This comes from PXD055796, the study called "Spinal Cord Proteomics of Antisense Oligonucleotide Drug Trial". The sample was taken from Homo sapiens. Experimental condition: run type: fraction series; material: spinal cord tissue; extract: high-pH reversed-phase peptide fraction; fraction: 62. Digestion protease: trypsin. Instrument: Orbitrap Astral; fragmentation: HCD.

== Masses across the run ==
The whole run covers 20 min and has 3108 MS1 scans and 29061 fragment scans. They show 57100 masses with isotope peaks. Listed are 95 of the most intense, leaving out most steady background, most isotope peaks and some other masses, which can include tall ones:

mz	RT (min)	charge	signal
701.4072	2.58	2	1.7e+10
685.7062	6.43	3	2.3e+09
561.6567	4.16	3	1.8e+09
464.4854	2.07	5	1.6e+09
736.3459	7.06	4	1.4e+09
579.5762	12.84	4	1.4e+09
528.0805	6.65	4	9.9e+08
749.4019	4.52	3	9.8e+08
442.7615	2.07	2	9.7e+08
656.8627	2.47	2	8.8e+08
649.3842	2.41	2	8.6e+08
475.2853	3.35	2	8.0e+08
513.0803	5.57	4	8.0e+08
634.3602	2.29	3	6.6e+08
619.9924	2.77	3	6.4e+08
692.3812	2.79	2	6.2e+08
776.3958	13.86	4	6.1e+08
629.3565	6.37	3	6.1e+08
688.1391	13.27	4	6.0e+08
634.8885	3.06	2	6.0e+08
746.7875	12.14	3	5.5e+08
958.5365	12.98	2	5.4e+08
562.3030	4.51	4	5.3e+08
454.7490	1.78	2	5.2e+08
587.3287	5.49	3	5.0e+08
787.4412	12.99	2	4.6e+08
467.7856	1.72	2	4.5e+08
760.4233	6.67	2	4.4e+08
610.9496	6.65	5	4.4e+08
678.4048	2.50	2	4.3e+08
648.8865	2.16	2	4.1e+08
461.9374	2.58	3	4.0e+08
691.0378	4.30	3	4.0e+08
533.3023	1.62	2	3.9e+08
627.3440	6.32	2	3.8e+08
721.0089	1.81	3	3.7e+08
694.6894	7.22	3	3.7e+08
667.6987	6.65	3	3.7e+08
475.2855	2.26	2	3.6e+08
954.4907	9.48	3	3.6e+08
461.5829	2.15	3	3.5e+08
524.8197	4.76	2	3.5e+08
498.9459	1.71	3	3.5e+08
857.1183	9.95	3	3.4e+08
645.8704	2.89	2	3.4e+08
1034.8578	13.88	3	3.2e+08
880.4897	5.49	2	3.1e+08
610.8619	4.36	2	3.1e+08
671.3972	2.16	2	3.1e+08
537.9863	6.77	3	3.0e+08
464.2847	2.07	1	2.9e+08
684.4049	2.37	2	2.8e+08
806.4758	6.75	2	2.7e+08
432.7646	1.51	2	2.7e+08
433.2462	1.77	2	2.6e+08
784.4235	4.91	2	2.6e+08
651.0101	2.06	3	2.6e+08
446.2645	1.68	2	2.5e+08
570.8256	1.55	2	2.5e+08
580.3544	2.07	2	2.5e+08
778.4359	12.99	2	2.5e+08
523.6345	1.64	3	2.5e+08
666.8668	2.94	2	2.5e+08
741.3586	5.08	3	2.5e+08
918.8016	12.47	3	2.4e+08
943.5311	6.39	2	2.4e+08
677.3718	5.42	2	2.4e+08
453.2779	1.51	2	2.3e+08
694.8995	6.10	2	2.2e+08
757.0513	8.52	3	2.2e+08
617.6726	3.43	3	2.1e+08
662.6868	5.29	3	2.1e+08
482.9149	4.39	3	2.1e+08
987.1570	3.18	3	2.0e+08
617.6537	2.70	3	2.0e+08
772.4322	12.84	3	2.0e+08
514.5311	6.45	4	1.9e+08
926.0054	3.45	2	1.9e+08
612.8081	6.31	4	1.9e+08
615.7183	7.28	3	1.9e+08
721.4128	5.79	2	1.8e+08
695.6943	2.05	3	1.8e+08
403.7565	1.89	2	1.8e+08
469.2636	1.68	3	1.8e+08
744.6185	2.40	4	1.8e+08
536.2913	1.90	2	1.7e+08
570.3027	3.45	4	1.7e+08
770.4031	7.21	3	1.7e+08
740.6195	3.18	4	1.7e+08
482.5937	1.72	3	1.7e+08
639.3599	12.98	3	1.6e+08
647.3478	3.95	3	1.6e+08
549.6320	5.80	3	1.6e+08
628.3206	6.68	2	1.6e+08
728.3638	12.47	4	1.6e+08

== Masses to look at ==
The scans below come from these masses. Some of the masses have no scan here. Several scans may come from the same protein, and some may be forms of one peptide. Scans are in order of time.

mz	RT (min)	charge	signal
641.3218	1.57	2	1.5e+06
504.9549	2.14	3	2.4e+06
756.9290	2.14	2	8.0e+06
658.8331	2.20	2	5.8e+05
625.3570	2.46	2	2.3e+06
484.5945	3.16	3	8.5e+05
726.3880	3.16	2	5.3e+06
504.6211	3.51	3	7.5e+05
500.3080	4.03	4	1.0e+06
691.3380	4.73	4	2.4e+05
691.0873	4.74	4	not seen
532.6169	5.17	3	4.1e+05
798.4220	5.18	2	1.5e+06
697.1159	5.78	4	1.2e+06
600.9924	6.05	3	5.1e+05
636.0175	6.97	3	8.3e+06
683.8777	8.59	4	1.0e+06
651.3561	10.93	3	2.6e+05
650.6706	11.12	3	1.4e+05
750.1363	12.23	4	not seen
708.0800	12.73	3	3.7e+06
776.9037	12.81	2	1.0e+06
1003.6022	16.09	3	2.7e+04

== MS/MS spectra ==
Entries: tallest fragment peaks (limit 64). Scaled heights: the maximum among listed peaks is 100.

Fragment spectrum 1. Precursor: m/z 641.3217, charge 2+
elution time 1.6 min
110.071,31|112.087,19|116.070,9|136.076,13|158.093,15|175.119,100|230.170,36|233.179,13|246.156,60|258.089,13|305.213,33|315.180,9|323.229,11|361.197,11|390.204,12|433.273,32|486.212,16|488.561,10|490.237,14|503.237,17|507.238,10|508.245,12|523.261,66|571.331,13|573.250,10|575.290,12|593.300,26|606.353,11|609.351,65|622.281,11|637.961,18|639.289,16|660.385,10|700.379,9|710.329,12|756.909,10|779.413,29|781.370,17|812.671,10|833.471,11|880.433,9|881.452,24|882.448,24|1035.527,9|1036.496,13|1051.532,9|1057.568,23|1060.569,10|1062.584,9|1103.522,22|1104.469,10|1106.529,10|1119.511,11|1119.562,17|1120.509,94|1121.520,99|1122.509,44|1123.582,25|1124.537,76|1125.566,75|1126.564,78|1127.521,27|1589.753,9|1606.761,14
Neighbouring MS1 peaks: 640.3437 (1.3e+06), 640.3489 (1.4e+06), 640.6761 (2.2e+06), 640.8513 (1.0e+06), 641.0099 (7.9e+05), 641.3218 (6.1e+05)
Annotation: 175.119 y1, 246.156 y2, 503.237 y4, 433.273 b1, 593.300 b2, 779.413 b4, 1036.496 b6, 158.093 y1-NH3, 486.212 y4-NH3, 573.250 y5-NH3, 575.290 b2-H2O, 112.087 immonium R-NH3, 305.213 intact tag
Putative peptide: [+304.2071]-QC[+57.0215]VSPC[+57.0215]AR
Chance of being right: 0.99
From: von Willebrand factor (VWF, P04275)

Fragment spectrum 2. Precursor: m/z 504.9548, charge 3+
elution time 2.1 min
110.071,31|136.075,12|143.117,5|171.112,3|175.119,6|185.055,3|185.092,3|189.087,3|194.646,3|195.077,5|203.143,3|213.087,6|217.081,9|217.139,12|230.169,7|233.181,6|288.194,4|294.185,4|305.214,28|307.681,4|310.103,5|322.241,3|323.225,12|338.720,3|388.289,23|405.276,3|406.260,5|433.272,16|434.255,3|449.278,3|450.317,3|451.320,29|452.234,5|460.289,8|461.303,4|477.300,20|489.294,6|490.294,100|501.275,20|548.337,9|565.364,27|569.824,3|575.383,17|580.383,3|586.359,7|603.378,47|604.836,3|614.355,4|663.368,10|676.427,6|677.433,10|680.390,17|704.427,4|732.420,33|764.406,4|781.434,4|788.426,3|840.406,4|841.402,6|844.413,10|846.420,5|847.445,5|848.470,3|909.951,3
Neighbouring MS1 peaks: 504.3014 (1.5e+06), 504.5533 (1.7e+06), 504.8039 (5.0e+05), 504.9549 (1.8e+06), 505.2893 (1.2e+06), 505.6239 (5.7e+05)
Annotation: 451.320 y1, 565.364 y2, 680.390 y3, 781.434 y4, 433.272 b1, 490.294 b2, 603.378 b3, 732.420 b4, 548.337 y2-NH3, 663.368 y3-NH3, 764.406 y4-NH3, 405.276 a1, 575.383 a3, 704.427 a4, 143.117 int. GL-CO, 171.112 int. GL, 189.087 int. TD-CO, 217.081 int. TD, 305.214 intact tag
Putative peptide: [+304.2071]-QGLETDNK[+304.2071]
Chance of being right: 0.99
From: Myosin-10 (MYH10, P35580)

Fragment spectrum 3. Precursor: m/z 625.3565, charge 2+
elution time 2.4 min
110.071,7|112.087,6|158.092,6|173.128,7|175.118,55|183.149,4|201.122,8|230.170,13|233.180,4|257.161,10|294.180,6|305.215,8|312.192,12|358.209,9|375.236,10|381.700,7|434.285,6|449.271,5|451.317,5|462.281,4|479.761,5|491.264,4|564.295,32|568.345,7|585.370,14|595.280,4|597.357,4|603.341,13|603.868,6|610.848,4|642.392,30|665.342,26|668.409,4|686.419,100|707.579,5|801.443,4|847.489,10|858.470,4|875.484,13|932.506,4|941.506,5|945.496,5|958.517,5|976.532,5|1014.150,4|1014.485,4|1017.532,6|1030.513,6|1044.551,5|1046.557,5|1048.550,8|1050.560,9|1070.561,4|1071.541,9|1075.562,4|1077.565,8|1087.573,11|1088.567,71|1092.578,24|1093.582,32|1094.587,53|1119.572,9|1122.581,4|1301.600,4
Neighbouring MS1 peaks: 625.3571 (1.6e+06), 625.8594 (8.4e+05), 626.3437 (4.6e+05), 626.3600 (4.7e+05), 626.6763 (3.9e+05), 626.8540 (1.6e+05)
Annotation: 175.118 y1, 375.236 y3, 585.370 y5, 686.419 y6, 801.443 y7, 858.470 y8, 449.271 b2, 564.295 b3, 665.342 b4, 875.484 b6, 976.532 b7, 158.092 y1-NH3, 257.161 y2-NH3, 358.209 y3-NH3, 568.345 y5-NH3, 668.409 y6-H2O, 958.517 b7-H2O, 847.489 a6, 294.180 int. TPI-H2O, 312.192 int. TPI, 112.087 immonium R-NH3, 305.215 intact tag
Putative peptide: [+304.2071]-SGDTPITVR
Chance of being right: 0.99
From: Sideroflexin-3 (SFXN3, Q9BWM7)

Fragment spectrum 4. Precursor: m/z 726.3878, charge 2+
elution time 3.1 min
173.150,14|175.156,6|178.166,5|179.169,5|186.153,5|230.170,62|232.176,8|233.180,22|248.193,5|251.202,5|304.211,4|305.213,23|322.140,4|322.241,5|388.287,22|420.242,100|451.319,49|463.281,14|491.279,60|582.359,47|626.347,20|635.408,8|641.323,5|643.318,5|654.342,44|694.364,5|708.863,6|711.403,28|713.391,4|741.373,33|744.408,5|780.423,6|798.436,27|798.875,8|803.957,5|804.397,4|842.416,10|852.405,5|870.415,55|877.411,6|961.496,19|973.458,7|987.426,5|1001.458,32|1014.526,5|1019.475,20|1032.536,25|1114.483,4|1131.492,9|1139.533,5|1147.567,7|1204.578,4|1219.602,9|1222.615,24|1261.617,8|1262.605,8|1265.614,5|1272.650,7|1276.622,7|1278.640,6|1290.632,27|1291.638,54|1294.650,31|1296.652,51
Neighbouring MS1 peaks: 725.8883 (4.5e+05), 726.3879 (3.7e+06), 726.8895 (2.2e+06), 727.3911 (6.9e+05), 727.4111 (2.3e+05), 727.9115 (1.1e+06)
Annotation: 451.319 y1, 582.359 y2, 711.403 y3, 798.436 y4, 961.496 y5, 1032.536 y6, 420.242 b1, 491.279 b2, 654.342 b3, 741.373 b4, 870.415 b5, 1001.458 b6, 780.423 y4-H2O, 1014.526 y6-H2O, 852.405 b5-H2O, 463.281 a2, 626.347 a3, 973.458 a6, 322.140 int. AYS, 305.213 intact tag
Putative peptide: [+304.2071]-DAYSEMK[+304.2071]
Chance of being right: 0.99
From: Novel acetylcholine receptor chaperone (TMEM35A, Q53FP2)

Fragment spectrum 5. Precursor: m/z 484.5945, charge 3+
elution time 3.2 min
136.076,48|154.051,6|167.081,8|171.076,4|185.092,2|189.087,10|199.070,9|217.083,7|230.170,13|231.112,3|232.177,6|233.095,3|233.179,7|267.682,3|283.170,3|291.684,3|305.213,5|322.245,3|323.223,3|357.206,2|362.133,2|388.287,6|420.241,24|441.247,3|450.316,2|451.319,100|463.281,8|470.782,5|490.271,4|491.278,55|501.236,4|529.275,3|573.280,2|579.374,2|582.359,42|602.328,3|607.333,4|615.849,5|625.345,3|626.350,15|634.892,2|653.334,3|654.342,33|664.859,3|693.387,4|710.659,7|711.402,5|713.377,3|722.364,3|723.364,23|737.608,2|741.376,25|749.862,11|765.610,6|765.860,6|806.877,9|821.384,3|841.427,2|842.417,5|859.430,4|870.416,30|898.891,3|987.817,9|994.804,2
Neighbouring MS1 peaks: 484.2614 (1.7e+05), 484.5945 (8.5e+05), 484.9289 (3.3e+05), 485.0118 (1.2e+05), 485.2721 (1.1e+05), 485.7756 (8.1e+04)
The same neutral mass as scan 4, in a different charge state and at about the same time. The peaks in common include scan 4's b1, b2, b3, b4, b5, y1, y2 and y3.
Annotation: 451.319 y1, 582.359 y2, 291.684 y2²⁺, 711.402 y3, 420.241 b1, 491.278 b2, 654.342 b3, 741.376 b4, 870.416 b5, 283.170 y2-NH3²⁺, 693.387 y3-H2O, 723.364 b4-H2O, 463.281 a2, 626.350 a3, 713.377 a4, 842.417 a5, 189.087 int. SE-CO, 199.070 int. SE-H2O, 217.083 int. SE, 136.076 immonium Y, 305.213 intact tag
Putative peptide: [+304.2071]-DAYSEMK[+304.2071]
Chance of being right: 0.99
From: Novel acetylcholine receptor chaperone (TMEM35A, Q53FP2)

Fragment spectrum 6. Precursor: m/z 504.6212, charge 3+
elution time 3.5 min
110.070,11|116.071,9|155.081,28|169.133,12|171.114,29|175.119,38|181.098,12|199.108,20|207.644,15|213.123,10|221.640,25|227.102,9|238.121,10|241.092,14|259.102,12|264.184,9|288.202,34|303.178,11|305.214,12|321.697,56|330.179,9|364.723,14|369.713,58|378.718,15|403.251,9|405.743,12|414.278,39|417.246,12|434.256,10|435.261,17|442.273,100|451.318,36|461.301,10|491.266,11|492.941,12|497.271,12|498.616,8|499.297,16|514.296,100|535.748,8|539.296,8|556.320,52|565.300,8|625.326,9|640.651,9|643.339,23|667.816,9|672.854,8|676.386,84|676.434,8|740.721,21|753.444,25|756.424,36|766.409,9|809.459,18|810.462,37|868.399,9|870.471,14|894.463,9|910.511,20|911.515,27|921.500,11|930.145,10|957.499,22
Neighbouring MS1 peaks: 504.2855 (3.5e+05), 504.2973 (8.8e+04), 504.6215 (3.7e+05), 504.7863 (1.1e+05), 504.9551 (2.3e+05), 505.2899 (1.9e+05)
Annotation: 175.119 y1, 288.202 y2, 417.246 y3, 514.296 y4, 643.339 y5, 870.471 y7, 957.499 y8, 442.273 b1, 221.640 b1²⁺, 321.697 b3²⁺, 756.424 b4, 378.718 b4²⁺, 435.261 b5²⁺, 497.271 y4-NH3, 625.326 y5-H2O, 369.713 b4-H2O²⁺, 491.266 b6-NH3²⁺, 414.278 a1, 498.616 prec-H2O³⁺, 199.108 int. EP-CO, 227.102 int. EP, 110.070 immonium H, 305.214 intact tag
Putative peptide: [+304.2071]-HISNLEPELR
Chance of being right: 0.99
From: Sideroflexin-3 (SFXN3, Q9BWM7)

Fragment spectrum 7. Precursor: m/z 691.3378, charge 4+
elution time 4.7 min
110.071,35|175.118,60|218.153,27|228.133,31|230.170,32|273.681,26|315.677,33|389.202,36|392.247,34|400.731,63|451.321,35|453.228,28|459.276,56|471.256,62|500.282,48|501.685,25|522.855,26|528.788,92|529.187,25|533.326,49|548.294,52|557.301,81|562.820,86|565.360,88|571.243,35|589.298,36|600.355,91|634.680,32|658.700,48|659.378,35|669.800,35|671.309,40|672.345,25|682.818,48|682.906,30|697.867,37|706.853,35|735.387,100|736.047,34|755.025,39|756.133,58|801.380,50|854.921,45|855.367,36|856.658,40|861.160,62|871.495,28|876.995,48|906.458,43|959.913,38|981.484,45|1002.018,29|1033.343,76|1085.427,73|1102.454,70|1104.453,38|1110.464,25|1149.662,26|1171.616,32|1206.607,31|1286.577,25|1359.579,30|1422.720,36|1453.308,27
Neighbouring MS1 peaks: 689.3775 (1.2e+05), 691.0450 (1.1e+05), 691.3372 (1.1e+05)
Annotation: 175.118 y1, 392.247 b1, 315.677 b3²⁺, 400.731 b5²⁺, 871.495 b6, 500.282 b7²⁺, 528.788 b8²⁺, 557.301 b9²⁺, 1102.454 y9-CH4SO, 1286.577 y11-CH4SO, 548.294 b9-H2O²⁺, 697.867 b12-NH3²⁺, 110.071 immonium H
Putative peptide: [+304.2071]-SHTVAAQGGINAALGNM[+15.9949]EEDNWR isolated at M+1
Chance of being right: 0.80
From: Succinate dehydrogenase [ubiquinone] flavoprotein subunit, mitochondrial (SDHA, P31040), if the peptide is right

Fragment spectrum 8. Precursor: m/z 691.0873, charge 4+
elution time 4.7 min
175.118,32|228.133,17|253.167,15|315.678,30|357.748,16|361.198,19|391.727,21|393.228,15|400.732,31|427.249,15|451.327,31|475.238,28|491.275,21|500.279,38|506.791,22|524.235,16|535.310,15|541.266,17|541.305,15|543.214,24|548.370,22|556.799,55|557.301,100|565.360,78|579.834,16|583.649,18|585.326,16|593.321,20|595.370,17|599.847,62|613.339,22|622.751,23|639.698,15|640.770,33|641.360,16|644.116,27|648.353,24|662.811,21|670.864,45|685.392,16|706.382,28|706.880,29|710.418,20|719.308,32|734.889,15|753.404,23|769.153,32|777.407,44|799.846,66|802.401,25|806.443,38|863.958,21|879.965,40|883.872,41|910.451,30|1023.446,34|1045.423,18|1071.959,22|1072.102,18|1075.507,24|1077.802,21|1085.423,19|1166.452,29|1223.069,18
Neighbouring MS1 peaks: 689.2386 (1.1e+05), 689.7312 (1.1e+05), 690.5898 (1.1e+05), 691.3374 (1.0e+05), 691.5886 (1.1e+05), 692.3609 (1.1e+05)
Annotation: 175.118 y1, 361.198 y2, 475.238 y3, 719.308 y5, 1166.452 y9, 315.678 b3²⁺, 400.732 b5²⁺, 500.279 b7²⁺, 557.301 b9²⁺, 670.864 b11²⁺, 706.382 b12²⁺, 1045.423 y8-CH4SO, 391.727 b5-H2O²⁺, 427.249 b6-H2O²⁺, 491.275 b7-H2O²⁺, 228.133 int. GGI, 706.880 b12²⁺ isotope
Putative peptide: [+304.2071]-SHTVAAQGGINAALGNM[+15.9949]EEDNWR
Chance of being right: 0.99
From: Succinate dehydrogenase [ubiquinone] flavoprotein subunit, mitochondrial (SDHA, P31040)

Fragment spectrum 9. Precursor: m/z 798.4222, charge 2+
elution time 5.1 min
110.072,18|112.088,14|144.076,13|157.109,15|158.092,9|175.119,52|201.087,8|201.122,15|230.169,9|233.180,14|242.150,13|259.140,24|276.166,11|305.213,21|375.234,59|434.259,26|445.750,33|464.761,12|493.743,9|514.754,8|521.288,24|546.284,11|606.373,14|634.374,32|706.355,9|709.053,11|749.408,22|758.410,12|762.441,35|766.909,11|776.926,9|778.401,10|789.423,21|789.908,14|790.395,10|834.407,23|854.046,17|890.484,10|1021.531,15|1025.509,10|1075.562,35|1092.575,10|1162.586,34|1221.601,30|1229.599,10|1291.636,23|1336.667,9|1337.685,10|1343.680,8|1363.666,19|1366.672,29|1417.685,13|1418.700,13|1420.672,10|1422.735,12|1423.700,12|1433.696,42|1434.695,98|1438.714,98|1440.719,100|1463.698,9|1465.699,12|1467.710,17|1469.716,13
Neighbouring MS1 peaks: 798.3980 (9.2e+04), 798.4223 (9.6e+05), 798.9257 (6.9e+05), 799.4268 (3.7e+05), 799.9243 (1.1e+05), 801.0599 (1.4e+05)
Annotation: 175.119 y1, 276.166 y2, 375.234 y3, 706.355 y6, 834.407 y7, 1075.562 y9, 1162.586 y10, 434.259 b1, 521.288 b2, 634.374 b3, 762.441 b4, 890.484 b5, 1021.531 b6, 1092.575 b7, 1221.601 b8, 157.109 y1-H2O, 158.092 y1-NH3, 259.140 y2-NH3, 606.373 a3, 789.423 prec-H2O²⁺, 789.908 prec-NH3²⁺, 112.088 immonium R-NH3, 305.213 intact tag
Putative peptide: [+304.2071]-ESLQQMAEVTR
Chance of being right: 0.99
From: Glucosidase 2 subunit beta (PRKCSH, P14314)

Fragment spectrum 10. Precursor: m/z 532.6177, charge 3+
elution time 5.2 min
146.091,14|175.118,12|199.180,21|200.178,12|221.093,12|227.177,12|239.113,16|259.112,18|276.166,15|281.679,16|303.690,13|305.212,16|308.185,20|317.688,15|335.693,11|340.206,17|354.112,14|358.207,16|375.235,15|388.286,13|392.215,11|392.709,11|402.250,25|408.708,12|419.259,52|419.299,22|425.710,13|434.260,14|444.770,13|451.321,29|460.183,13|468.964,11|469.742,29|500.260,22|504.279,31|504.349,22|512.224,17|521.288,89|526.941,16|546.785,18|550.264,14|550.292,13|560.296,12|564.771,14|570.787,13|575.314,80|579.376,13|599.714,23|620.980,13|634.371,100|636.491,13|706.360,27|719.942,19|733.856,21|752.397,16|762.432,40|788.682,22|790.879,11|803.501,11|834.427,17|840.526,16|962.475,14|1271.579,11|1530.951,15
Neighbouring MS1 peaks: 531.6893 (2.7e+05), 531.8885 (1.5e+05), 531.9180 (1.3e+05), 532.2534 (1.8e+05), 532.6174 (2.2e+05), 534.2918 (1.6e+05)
Same neutral mass as scan 9, in a different charge state and at about the same time. The peaks in common include that scan's b1, b2, b3, b4, y1, y2, y3 and y6.
Annotation: 175.118 y1, 276.166 y2, 375.235 y3, 504.279 y4, 575.314 y5, 706.360 y6, 834.427 y7, 962.475 y8, 434.260 b1, 521.288 b2, 634.371 b3, 762.432 b4, 358.207 y3-NH3, 408.708 y7-H2O²⁺, 526.941 prec-NH3³⁺, 460.183 int. QMAE, 305.212 intact tag
Putative peptide: [+304.2071]-ESLQQMAEVTR
Chance of being right: 0.99
From: Glucosidase 2 subunit beta (PRKCSH, P14314)

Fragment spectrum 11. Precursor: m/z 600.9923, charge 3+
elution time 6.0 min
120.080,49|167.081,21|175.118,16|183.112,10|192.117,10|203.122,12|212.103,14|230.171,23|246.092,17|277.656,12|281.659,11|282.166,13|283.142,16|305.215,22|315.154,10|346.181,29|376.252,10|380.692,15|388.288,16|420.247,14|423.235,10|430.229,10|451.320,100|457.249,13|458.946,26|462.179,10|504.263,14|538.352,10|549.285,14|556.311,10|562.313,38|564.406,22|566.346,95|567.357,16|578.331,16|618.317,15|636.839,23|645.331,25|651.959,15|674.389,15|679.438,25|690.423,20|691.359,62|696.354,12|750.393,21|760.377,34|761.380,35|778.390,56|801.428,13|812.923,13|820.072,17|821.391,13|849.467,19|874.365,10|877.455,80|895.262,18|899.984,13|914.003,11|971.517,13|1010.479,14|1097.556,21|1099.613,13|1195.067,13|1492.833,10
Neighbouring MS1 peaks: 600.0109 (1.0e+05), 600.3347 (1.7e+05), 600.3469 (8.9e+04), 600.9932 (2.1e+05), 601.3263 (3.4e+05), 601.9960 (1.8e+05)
Annotation: 451.320 y1, 566.346 y2, 679.438 y3, 376.252 b1, 562.313 b3, 691.359 b4, 778.390 b5, 877.455 b6, 760.377 b5-H2O, 750.393 a5, 849.467 a6, 305.215 intact tag
Putative peptide: [+304.2071]-AGEESVMNLDK[+304.2071]
Chance of being right: 0.99
From: Succinate dehydrogenase [ubiquinone] flavoprotein subunit, mitochondrial (SDHA, P31040)

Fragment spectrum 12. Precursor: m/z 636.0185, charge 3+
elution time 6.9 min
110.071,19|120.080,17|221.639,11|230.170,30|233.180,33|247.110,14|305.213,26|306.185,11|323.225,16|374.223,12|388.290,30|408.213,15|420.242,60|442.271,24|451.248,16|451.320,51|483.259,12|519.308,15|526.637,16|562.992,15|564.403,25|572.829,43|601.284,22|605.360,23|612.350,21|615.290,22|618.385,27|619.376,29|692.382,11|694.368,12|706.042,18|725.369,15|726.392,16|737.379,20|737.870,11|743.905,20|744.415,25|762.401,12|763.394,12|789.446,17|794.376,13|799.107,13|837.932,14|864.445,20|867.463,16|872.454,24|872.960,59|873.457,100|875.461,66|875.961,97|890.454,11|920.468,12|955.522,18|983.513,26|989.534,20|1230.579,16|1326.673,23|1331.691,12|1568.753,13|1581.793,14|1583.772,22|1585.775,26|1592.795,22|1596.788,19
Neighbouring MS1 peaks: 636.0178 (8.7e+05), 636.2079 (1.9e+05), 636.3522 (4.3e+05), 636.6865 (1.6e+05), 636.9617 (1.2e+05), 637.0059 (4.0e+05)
Annotation: 451.320 y1, 564.403 y2, 572.829 y8²⁺, 694.368 y11²⁺, 743.905 y12²⁺, 420.242 b1, 519.308 b2, 762.401 b5, 920.468 b7, 305.213 intact tag
Putative peptide: [+304.2071]-DVAGDASESALLK[+304.2071] plus a sodium ion in place of a proton (+21.982 Da), site not determined
Chance of being right: 0.90
From: Sodium/potassium-transporting ATPase subunit alpha-3 (ATP1A3, P13637)

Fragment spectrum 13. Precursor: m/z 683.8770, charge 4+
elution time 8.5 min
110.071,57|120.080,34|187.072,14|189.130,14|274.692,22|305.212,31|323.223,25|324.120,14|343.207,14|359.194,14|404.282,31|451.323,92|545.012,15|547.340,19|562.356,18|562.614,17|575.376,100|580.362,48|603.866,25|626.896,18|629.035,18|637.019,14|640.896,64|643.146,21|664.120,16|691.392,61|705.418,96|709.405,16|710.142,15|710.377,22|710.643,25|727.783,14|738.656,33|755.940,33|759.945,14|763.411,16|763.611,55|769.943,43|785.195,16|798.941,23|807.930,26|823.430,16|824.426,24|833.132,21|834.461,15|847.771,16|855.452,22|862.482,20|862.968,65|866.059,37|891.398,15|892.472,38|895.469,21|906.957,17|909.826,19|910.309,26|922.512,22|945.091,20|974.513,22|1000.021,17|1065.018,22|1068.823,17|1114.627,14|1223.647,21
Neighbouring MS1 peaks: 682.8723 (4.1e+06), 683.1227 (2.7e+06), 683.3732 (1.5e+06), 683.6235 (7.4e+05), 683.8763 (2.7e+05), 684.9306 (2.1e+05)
Annotation: 451.323 y1, 580.362 y2, 709.405 y3, 824.426 y4, 895.469 y5, 575.376 b5²⁺, 640.896 b6²⁺, 705.418 b7²⁺, 769.943 b8²⁺, 834.461 b9²⁺, 862.968 b10²⁺, 562.356 y2-H2O, 691.392 y3-H2O, 305.212 intact tag
Putative peptide: [+304.2071]-K[+304.2071]LEVAMEEEGLADEEK[+304.2071]
Chance of being right: 0.99
From: Serine/threonine-protein kinase 38-like (STK38L, Q9Y2H1)

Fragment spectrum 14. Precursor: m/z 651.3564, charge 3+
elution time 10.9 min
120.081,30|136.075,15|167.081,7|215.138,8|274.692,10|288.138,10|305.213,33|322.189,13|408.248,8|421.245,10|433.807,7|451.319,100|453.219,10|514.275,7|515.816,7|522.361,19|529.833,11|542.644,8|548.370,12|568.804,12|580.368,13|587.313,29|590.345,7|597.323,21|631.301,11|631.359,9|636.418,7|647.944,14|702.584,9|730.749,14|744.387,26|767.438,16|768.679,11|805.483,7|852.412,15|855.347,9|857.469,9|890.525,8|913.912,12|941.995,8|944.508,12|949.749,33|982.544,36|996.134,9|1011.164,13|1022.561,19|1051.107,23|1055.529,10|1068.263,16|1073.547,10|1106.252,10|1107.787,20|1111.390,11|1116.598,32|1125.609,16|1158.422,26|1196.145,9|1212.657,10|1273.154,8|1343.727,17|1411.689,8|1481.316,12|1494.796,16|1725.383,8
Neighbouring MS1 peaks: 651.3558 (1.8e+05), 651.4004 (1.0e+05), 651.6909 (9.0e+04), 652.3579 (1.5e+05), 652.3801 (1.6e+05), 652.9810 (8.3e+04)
Annotation: 451.319 y1, 522.361 y2, 597.323 b2, 744.387 b3, 857.469 b4, 944.508 b5, 1073.547 b6, 1055.529 b6-H2O, 120.081 immonium F, 136.075 immonium Y, 305.213 intact tag
Putative peptide: [+304.2071]-EYFLSEIDEAK[+304.2071]
Chance of being right: 0.99
From: Kelch-like protein 41 (KLHL41, O60662)

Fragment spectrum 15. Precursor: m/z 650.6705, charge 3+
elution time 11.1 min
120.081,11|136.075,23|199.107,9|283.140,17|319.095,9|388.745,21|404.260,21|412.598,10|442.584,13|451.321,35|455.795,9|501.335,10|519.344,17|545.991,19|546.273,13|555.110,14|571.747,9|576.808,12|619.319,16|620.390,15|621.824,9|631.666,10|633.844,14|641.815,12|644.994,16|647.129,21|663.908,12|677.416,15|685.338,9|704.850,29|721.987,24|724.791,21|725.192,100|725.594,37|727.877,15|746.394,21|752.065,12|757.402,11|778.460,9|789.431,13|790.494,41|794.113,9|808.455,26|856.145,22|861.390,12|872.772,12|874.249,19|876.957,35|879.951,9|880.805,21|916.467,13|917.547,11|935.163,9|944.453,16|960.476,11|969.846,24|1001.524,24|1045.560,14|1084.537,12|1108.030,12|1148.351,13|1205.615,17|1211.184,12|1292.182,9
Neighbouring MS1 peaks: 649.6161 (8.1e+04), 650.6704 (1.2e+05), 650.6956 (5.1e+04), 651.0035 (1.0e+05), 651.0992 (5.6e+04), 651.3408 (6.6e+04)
Annotation: 451.321 y1, 790.494 y4, 319.095 b2, 644.994 prec-NH3³⁺, 120.081 immonium F
Putative peptide: [+42.0106]-M[+15.9949]EANGLGPQGFPELK[+304.2071]
Chance of being right: 0.60
From: Uroporphyrinogen decarboxylase (UROD, P06132), if the peptide is right

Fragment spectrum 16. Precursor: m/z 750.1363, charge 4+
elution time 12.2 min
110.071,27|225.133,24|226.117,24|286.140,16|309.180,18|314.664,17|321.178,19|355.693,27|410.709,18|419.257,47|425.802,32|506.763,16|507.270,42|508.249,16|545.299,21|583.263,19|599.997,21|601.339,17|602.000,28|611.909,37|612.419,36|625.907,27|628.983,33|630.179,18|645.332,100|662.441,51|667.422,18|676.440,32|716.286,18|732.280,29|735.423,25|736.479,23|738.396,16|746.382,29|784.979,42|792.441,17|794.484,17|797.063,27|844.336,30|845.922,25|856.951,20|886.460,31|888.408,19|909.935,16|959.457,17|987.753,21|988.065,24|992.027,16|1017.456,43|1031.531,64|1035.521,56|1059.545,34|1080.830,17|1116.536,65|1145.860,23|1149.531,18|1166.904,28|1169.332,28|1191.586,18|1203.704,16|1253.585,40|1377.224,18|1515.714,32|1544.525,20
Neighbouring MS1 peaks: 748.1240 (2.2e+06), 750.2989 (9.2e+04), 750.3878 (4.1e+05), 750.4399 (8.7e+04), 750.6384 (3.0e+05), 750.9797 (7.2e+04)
Annotation: 645.332 y7, 888.408 y9, 1017.456 y10, 1116.536 y11, 1253.585 y12, 1515.714 y14, 419.257 b1, 1031.531 b7, 286.140 int. GLD, 738.396 int. PQLVYH, 110.071 immonium H
Putative peptide: [+304.2071]-NPETGLDLPQLVYHVENEGAAGVDR
Chance of being right: 0.90
From: Inositol polyphosphate 1-phosphatase (INPP1, P49441)

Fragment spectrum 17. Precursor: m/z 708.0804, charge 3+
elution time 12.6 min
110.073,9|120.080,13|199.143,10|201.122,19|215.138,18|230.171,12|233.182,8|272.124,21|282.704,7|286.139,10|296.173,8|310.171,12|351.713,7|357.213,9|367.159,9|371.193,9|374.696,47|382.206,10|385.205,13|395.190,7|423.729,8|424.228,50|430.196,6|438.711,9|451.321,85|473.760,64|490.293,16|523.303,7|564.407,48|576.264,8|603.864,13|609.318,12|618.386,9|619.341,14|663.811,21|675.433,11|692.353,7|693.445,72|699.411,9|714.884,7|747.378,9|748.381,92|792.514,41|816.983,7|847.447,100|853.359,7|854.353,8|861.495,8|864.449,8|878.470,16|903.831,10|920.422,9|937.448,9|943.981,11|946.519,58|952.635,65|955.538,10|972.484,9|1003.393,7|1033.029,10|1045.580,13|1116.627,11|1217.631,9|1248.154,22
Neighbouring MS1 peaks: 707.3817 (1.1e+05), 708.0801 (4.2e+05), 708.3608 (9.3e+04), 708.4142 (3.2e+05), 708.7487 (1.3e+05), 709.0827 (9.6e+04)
Annotation: 451.321 y1, 564.407 y2, 282.704 y2²⁺, 693.445 y3, 792.514 y4, 816.983 y12²⁺, 490.293 b2, 619.341 b3, 748.381 b4, 847.447 b5, 946.519 b6, 1045.580 b7, 1217.631 b9, 675.433 y3-H2O, 199.143 int. VV, 272.124 int. VGD, 286.139 int. GDL, 371.193 int. VVGD, 385.205 int. VGDL
Putative peptide: [+304.2071]-NAEEVVVGDLVEIK[+304.2071]
Chance of being right: 0.99
From: Sodium/potassium-transporting ATPase subunit alpha-3 (ATP1A3, P13637)

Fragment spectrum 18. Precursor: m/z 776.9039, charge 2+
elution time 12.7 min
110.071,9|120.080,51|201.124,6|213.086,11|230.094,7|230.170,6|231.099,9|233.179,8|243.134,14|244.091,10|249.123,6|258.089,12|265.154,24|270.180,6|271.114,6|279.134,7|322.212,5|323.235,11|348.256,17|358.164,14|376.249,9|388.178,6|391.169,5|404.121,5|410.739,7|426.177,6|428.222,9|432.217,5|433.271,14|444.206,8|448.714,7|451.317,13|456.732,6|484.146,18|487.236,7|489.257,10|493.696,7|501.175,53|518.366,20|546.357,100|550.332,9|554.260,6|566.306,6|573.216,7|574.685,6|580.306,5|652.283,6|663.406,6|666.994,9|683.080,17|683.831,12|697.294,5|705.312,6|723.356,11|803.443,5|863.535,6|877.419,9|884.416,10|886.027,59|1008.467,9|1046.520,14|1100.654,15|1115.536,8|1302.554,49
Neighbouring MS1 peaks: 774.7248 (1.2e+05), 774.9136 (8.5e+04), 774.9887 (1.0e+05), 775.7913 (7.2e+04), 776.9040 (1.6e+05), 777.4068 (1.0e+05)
Annotation: 265.154 y2, 376.249 b1, 433.271 b2, 546.357 b3, 803.443 b5, 1046.520 b7, 348.256 a1, 518.366 a3, 404.121 int. C[+57.0215]QD, 501.175 int. PC[+57.0215]QD, 120.080 immonium F
Putative peptide: [+304.2071]-AGLPC[+57.0215]QDLEFV
Chance of being right: 0.99
From: Succinate dehydrogenase [ubiquinone] flavoprotein subunit, mitochondrial (SDHA, P31040)

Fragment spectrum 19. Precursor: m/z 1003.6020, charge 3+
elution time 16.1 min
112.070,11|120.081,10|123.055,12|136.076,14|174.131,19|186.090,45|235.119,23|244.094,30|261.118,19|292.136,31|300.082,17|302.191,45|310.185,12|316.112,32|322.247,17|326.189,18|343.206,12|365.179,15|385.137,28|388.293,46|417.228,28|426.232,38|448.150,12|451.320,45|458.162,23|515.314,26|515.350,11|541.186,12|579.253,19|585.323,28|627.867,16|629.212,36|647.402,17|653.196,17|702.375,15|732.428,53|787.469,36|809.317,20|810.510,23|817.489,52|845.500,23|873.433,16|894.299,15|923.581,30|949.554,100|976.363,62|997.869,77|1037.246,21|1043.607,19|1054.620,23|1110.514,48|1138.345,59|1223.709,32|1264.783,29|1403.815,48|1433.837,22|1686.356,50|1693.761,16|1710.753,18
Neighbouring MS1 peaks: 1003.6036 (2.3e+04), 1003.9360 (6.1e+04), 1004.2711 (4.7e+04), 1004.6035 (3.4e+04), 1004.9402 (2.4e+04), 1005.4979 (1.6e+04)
Annotation: 451.320 y1, 810.510 y4, 923.581 y5, 1054.620 y6, 1264.783 y8, 845.500 b5, 732.428 b11²⁺, 1043.607 b17²⁺, 136.076 immonium Y
Putative peptide: [+304.2071]-ANLLEIAPHLSAPLPIMLPVYK[+304.2071]
Chance of being right: 0.90
From: Glycerol-3-phosphate dehydrogenase, mitochondrial (GPD2, P43304)

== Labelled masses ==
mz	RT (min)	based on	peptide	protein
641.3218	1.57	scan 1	[+304.2071]-QC[+57.0215]VSPC[+57.0215]AR	VWF
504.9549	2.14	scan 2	[+304.2071]-QGLETDNK[+304.2071]	MYH10
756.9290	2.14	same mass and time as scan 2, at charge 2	[+304.2071]-QGLETDNK[+304.2071]	MYH10
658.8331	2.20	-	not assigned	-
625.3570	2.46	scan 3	[+304.2071]-SGDTPITVR	SFXN3
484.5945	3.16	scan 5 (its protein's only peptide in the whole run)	[+304.2071]-DAYSEMK[+304.2071]	TMEM35A (rests on one peptide)
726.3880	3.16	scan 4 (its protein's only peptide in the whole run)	[+304.2071]-DAYSEMK[+304.2071]	TMEM35A (rests on one peptide)
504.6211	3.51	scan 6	[+304.2071]-HISNLEPELR	SFXN3
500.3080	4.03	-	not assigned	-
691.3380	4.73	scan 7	[+304.2071]-SHTVAAQGGINAALGNM[+15.9949]EEDNWR isolated at M+1 (uncertain)	SDHA, if the peptide is right
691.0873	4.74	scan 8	[+304.2071]-SHTVAAQGGINAALGNM[+15.9949]EEDNWR	SDHA
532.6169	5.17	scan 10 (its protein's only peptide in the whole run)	[+304.2071]-ESLQQMAEVTR	PRKCSH (rests on one peptide)
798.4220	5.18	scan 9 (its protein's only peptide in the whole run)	[+304.2071]-ESLQQMAEVTR	PRKCSH (rests on one peptide)
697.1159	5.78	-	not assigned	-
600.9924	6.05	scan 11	[+304.2071]-AGEESVMNLDK[+304.2071]	SDHA
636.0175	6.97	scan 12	[+304.2071]-DVAGDASESALLK[+304.2071] plus a sodium ion in place of a proton (+21.982 Da), site not determined	ATP1A3
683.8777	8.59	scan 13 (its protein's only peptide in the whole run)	[+304.2071]-K[+304.2071]LEVAMEEEGLADEEK[+304.2071]	STK38L (rests on one peptide)
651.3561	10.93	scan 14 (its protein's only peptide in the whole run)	[+304.2071]-EYFLSEIDEAK[+304.2071]	KLHL41 (rests on one peptide)
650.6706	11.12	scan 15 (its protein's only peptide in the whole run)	[+42.0106]-M[+15.9949]EANGLGPQGFPELK[+304.2071] (uncertain)	UROD, if the peptide is right (rests on one peptide)
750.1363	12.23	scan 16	[+304.2071]-NPETGLDLPQLVYHVENEGAAGVDR	INPP1
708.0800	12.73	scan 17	[+304.2071]-NAEEVVVGDLVEIK[+304.2071]	ATP1A3
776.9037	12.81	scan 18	[+304.2071]-AGLPC[+57.0215]QDLEFV	SDHA
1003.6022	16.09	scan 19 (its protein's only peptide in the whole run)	[+304.2071]-ANLLEIAPHLSAPLPIMLPVYK[+304.2071]	GPD2 (rests on one peptide)

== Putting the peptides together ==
- Scans 3 and 6: 2 peptides of Sideroflexin-3 (SFXN3, Q9BWM7). These scans cover residues 136-144 and 293-302 of its 321 residues.
- Scans 8, 11 and 18: 3 peptides of Succinate dehydrogenase [ubiquinone] flavoprotein subunit, mitochondrial (SDHA, P31040). These scans cover residues 98-120, 283-293 and 488-498 of its 664 residues. Scan 7 may belong here too.
- Scans 12 and 17: 2 peptides of Sodium/potassium-transporting ATPase subunit alpha-3 (ATP1A3, P13637). These scans cover residues 171-184 and 436-448 of its 1013 residues.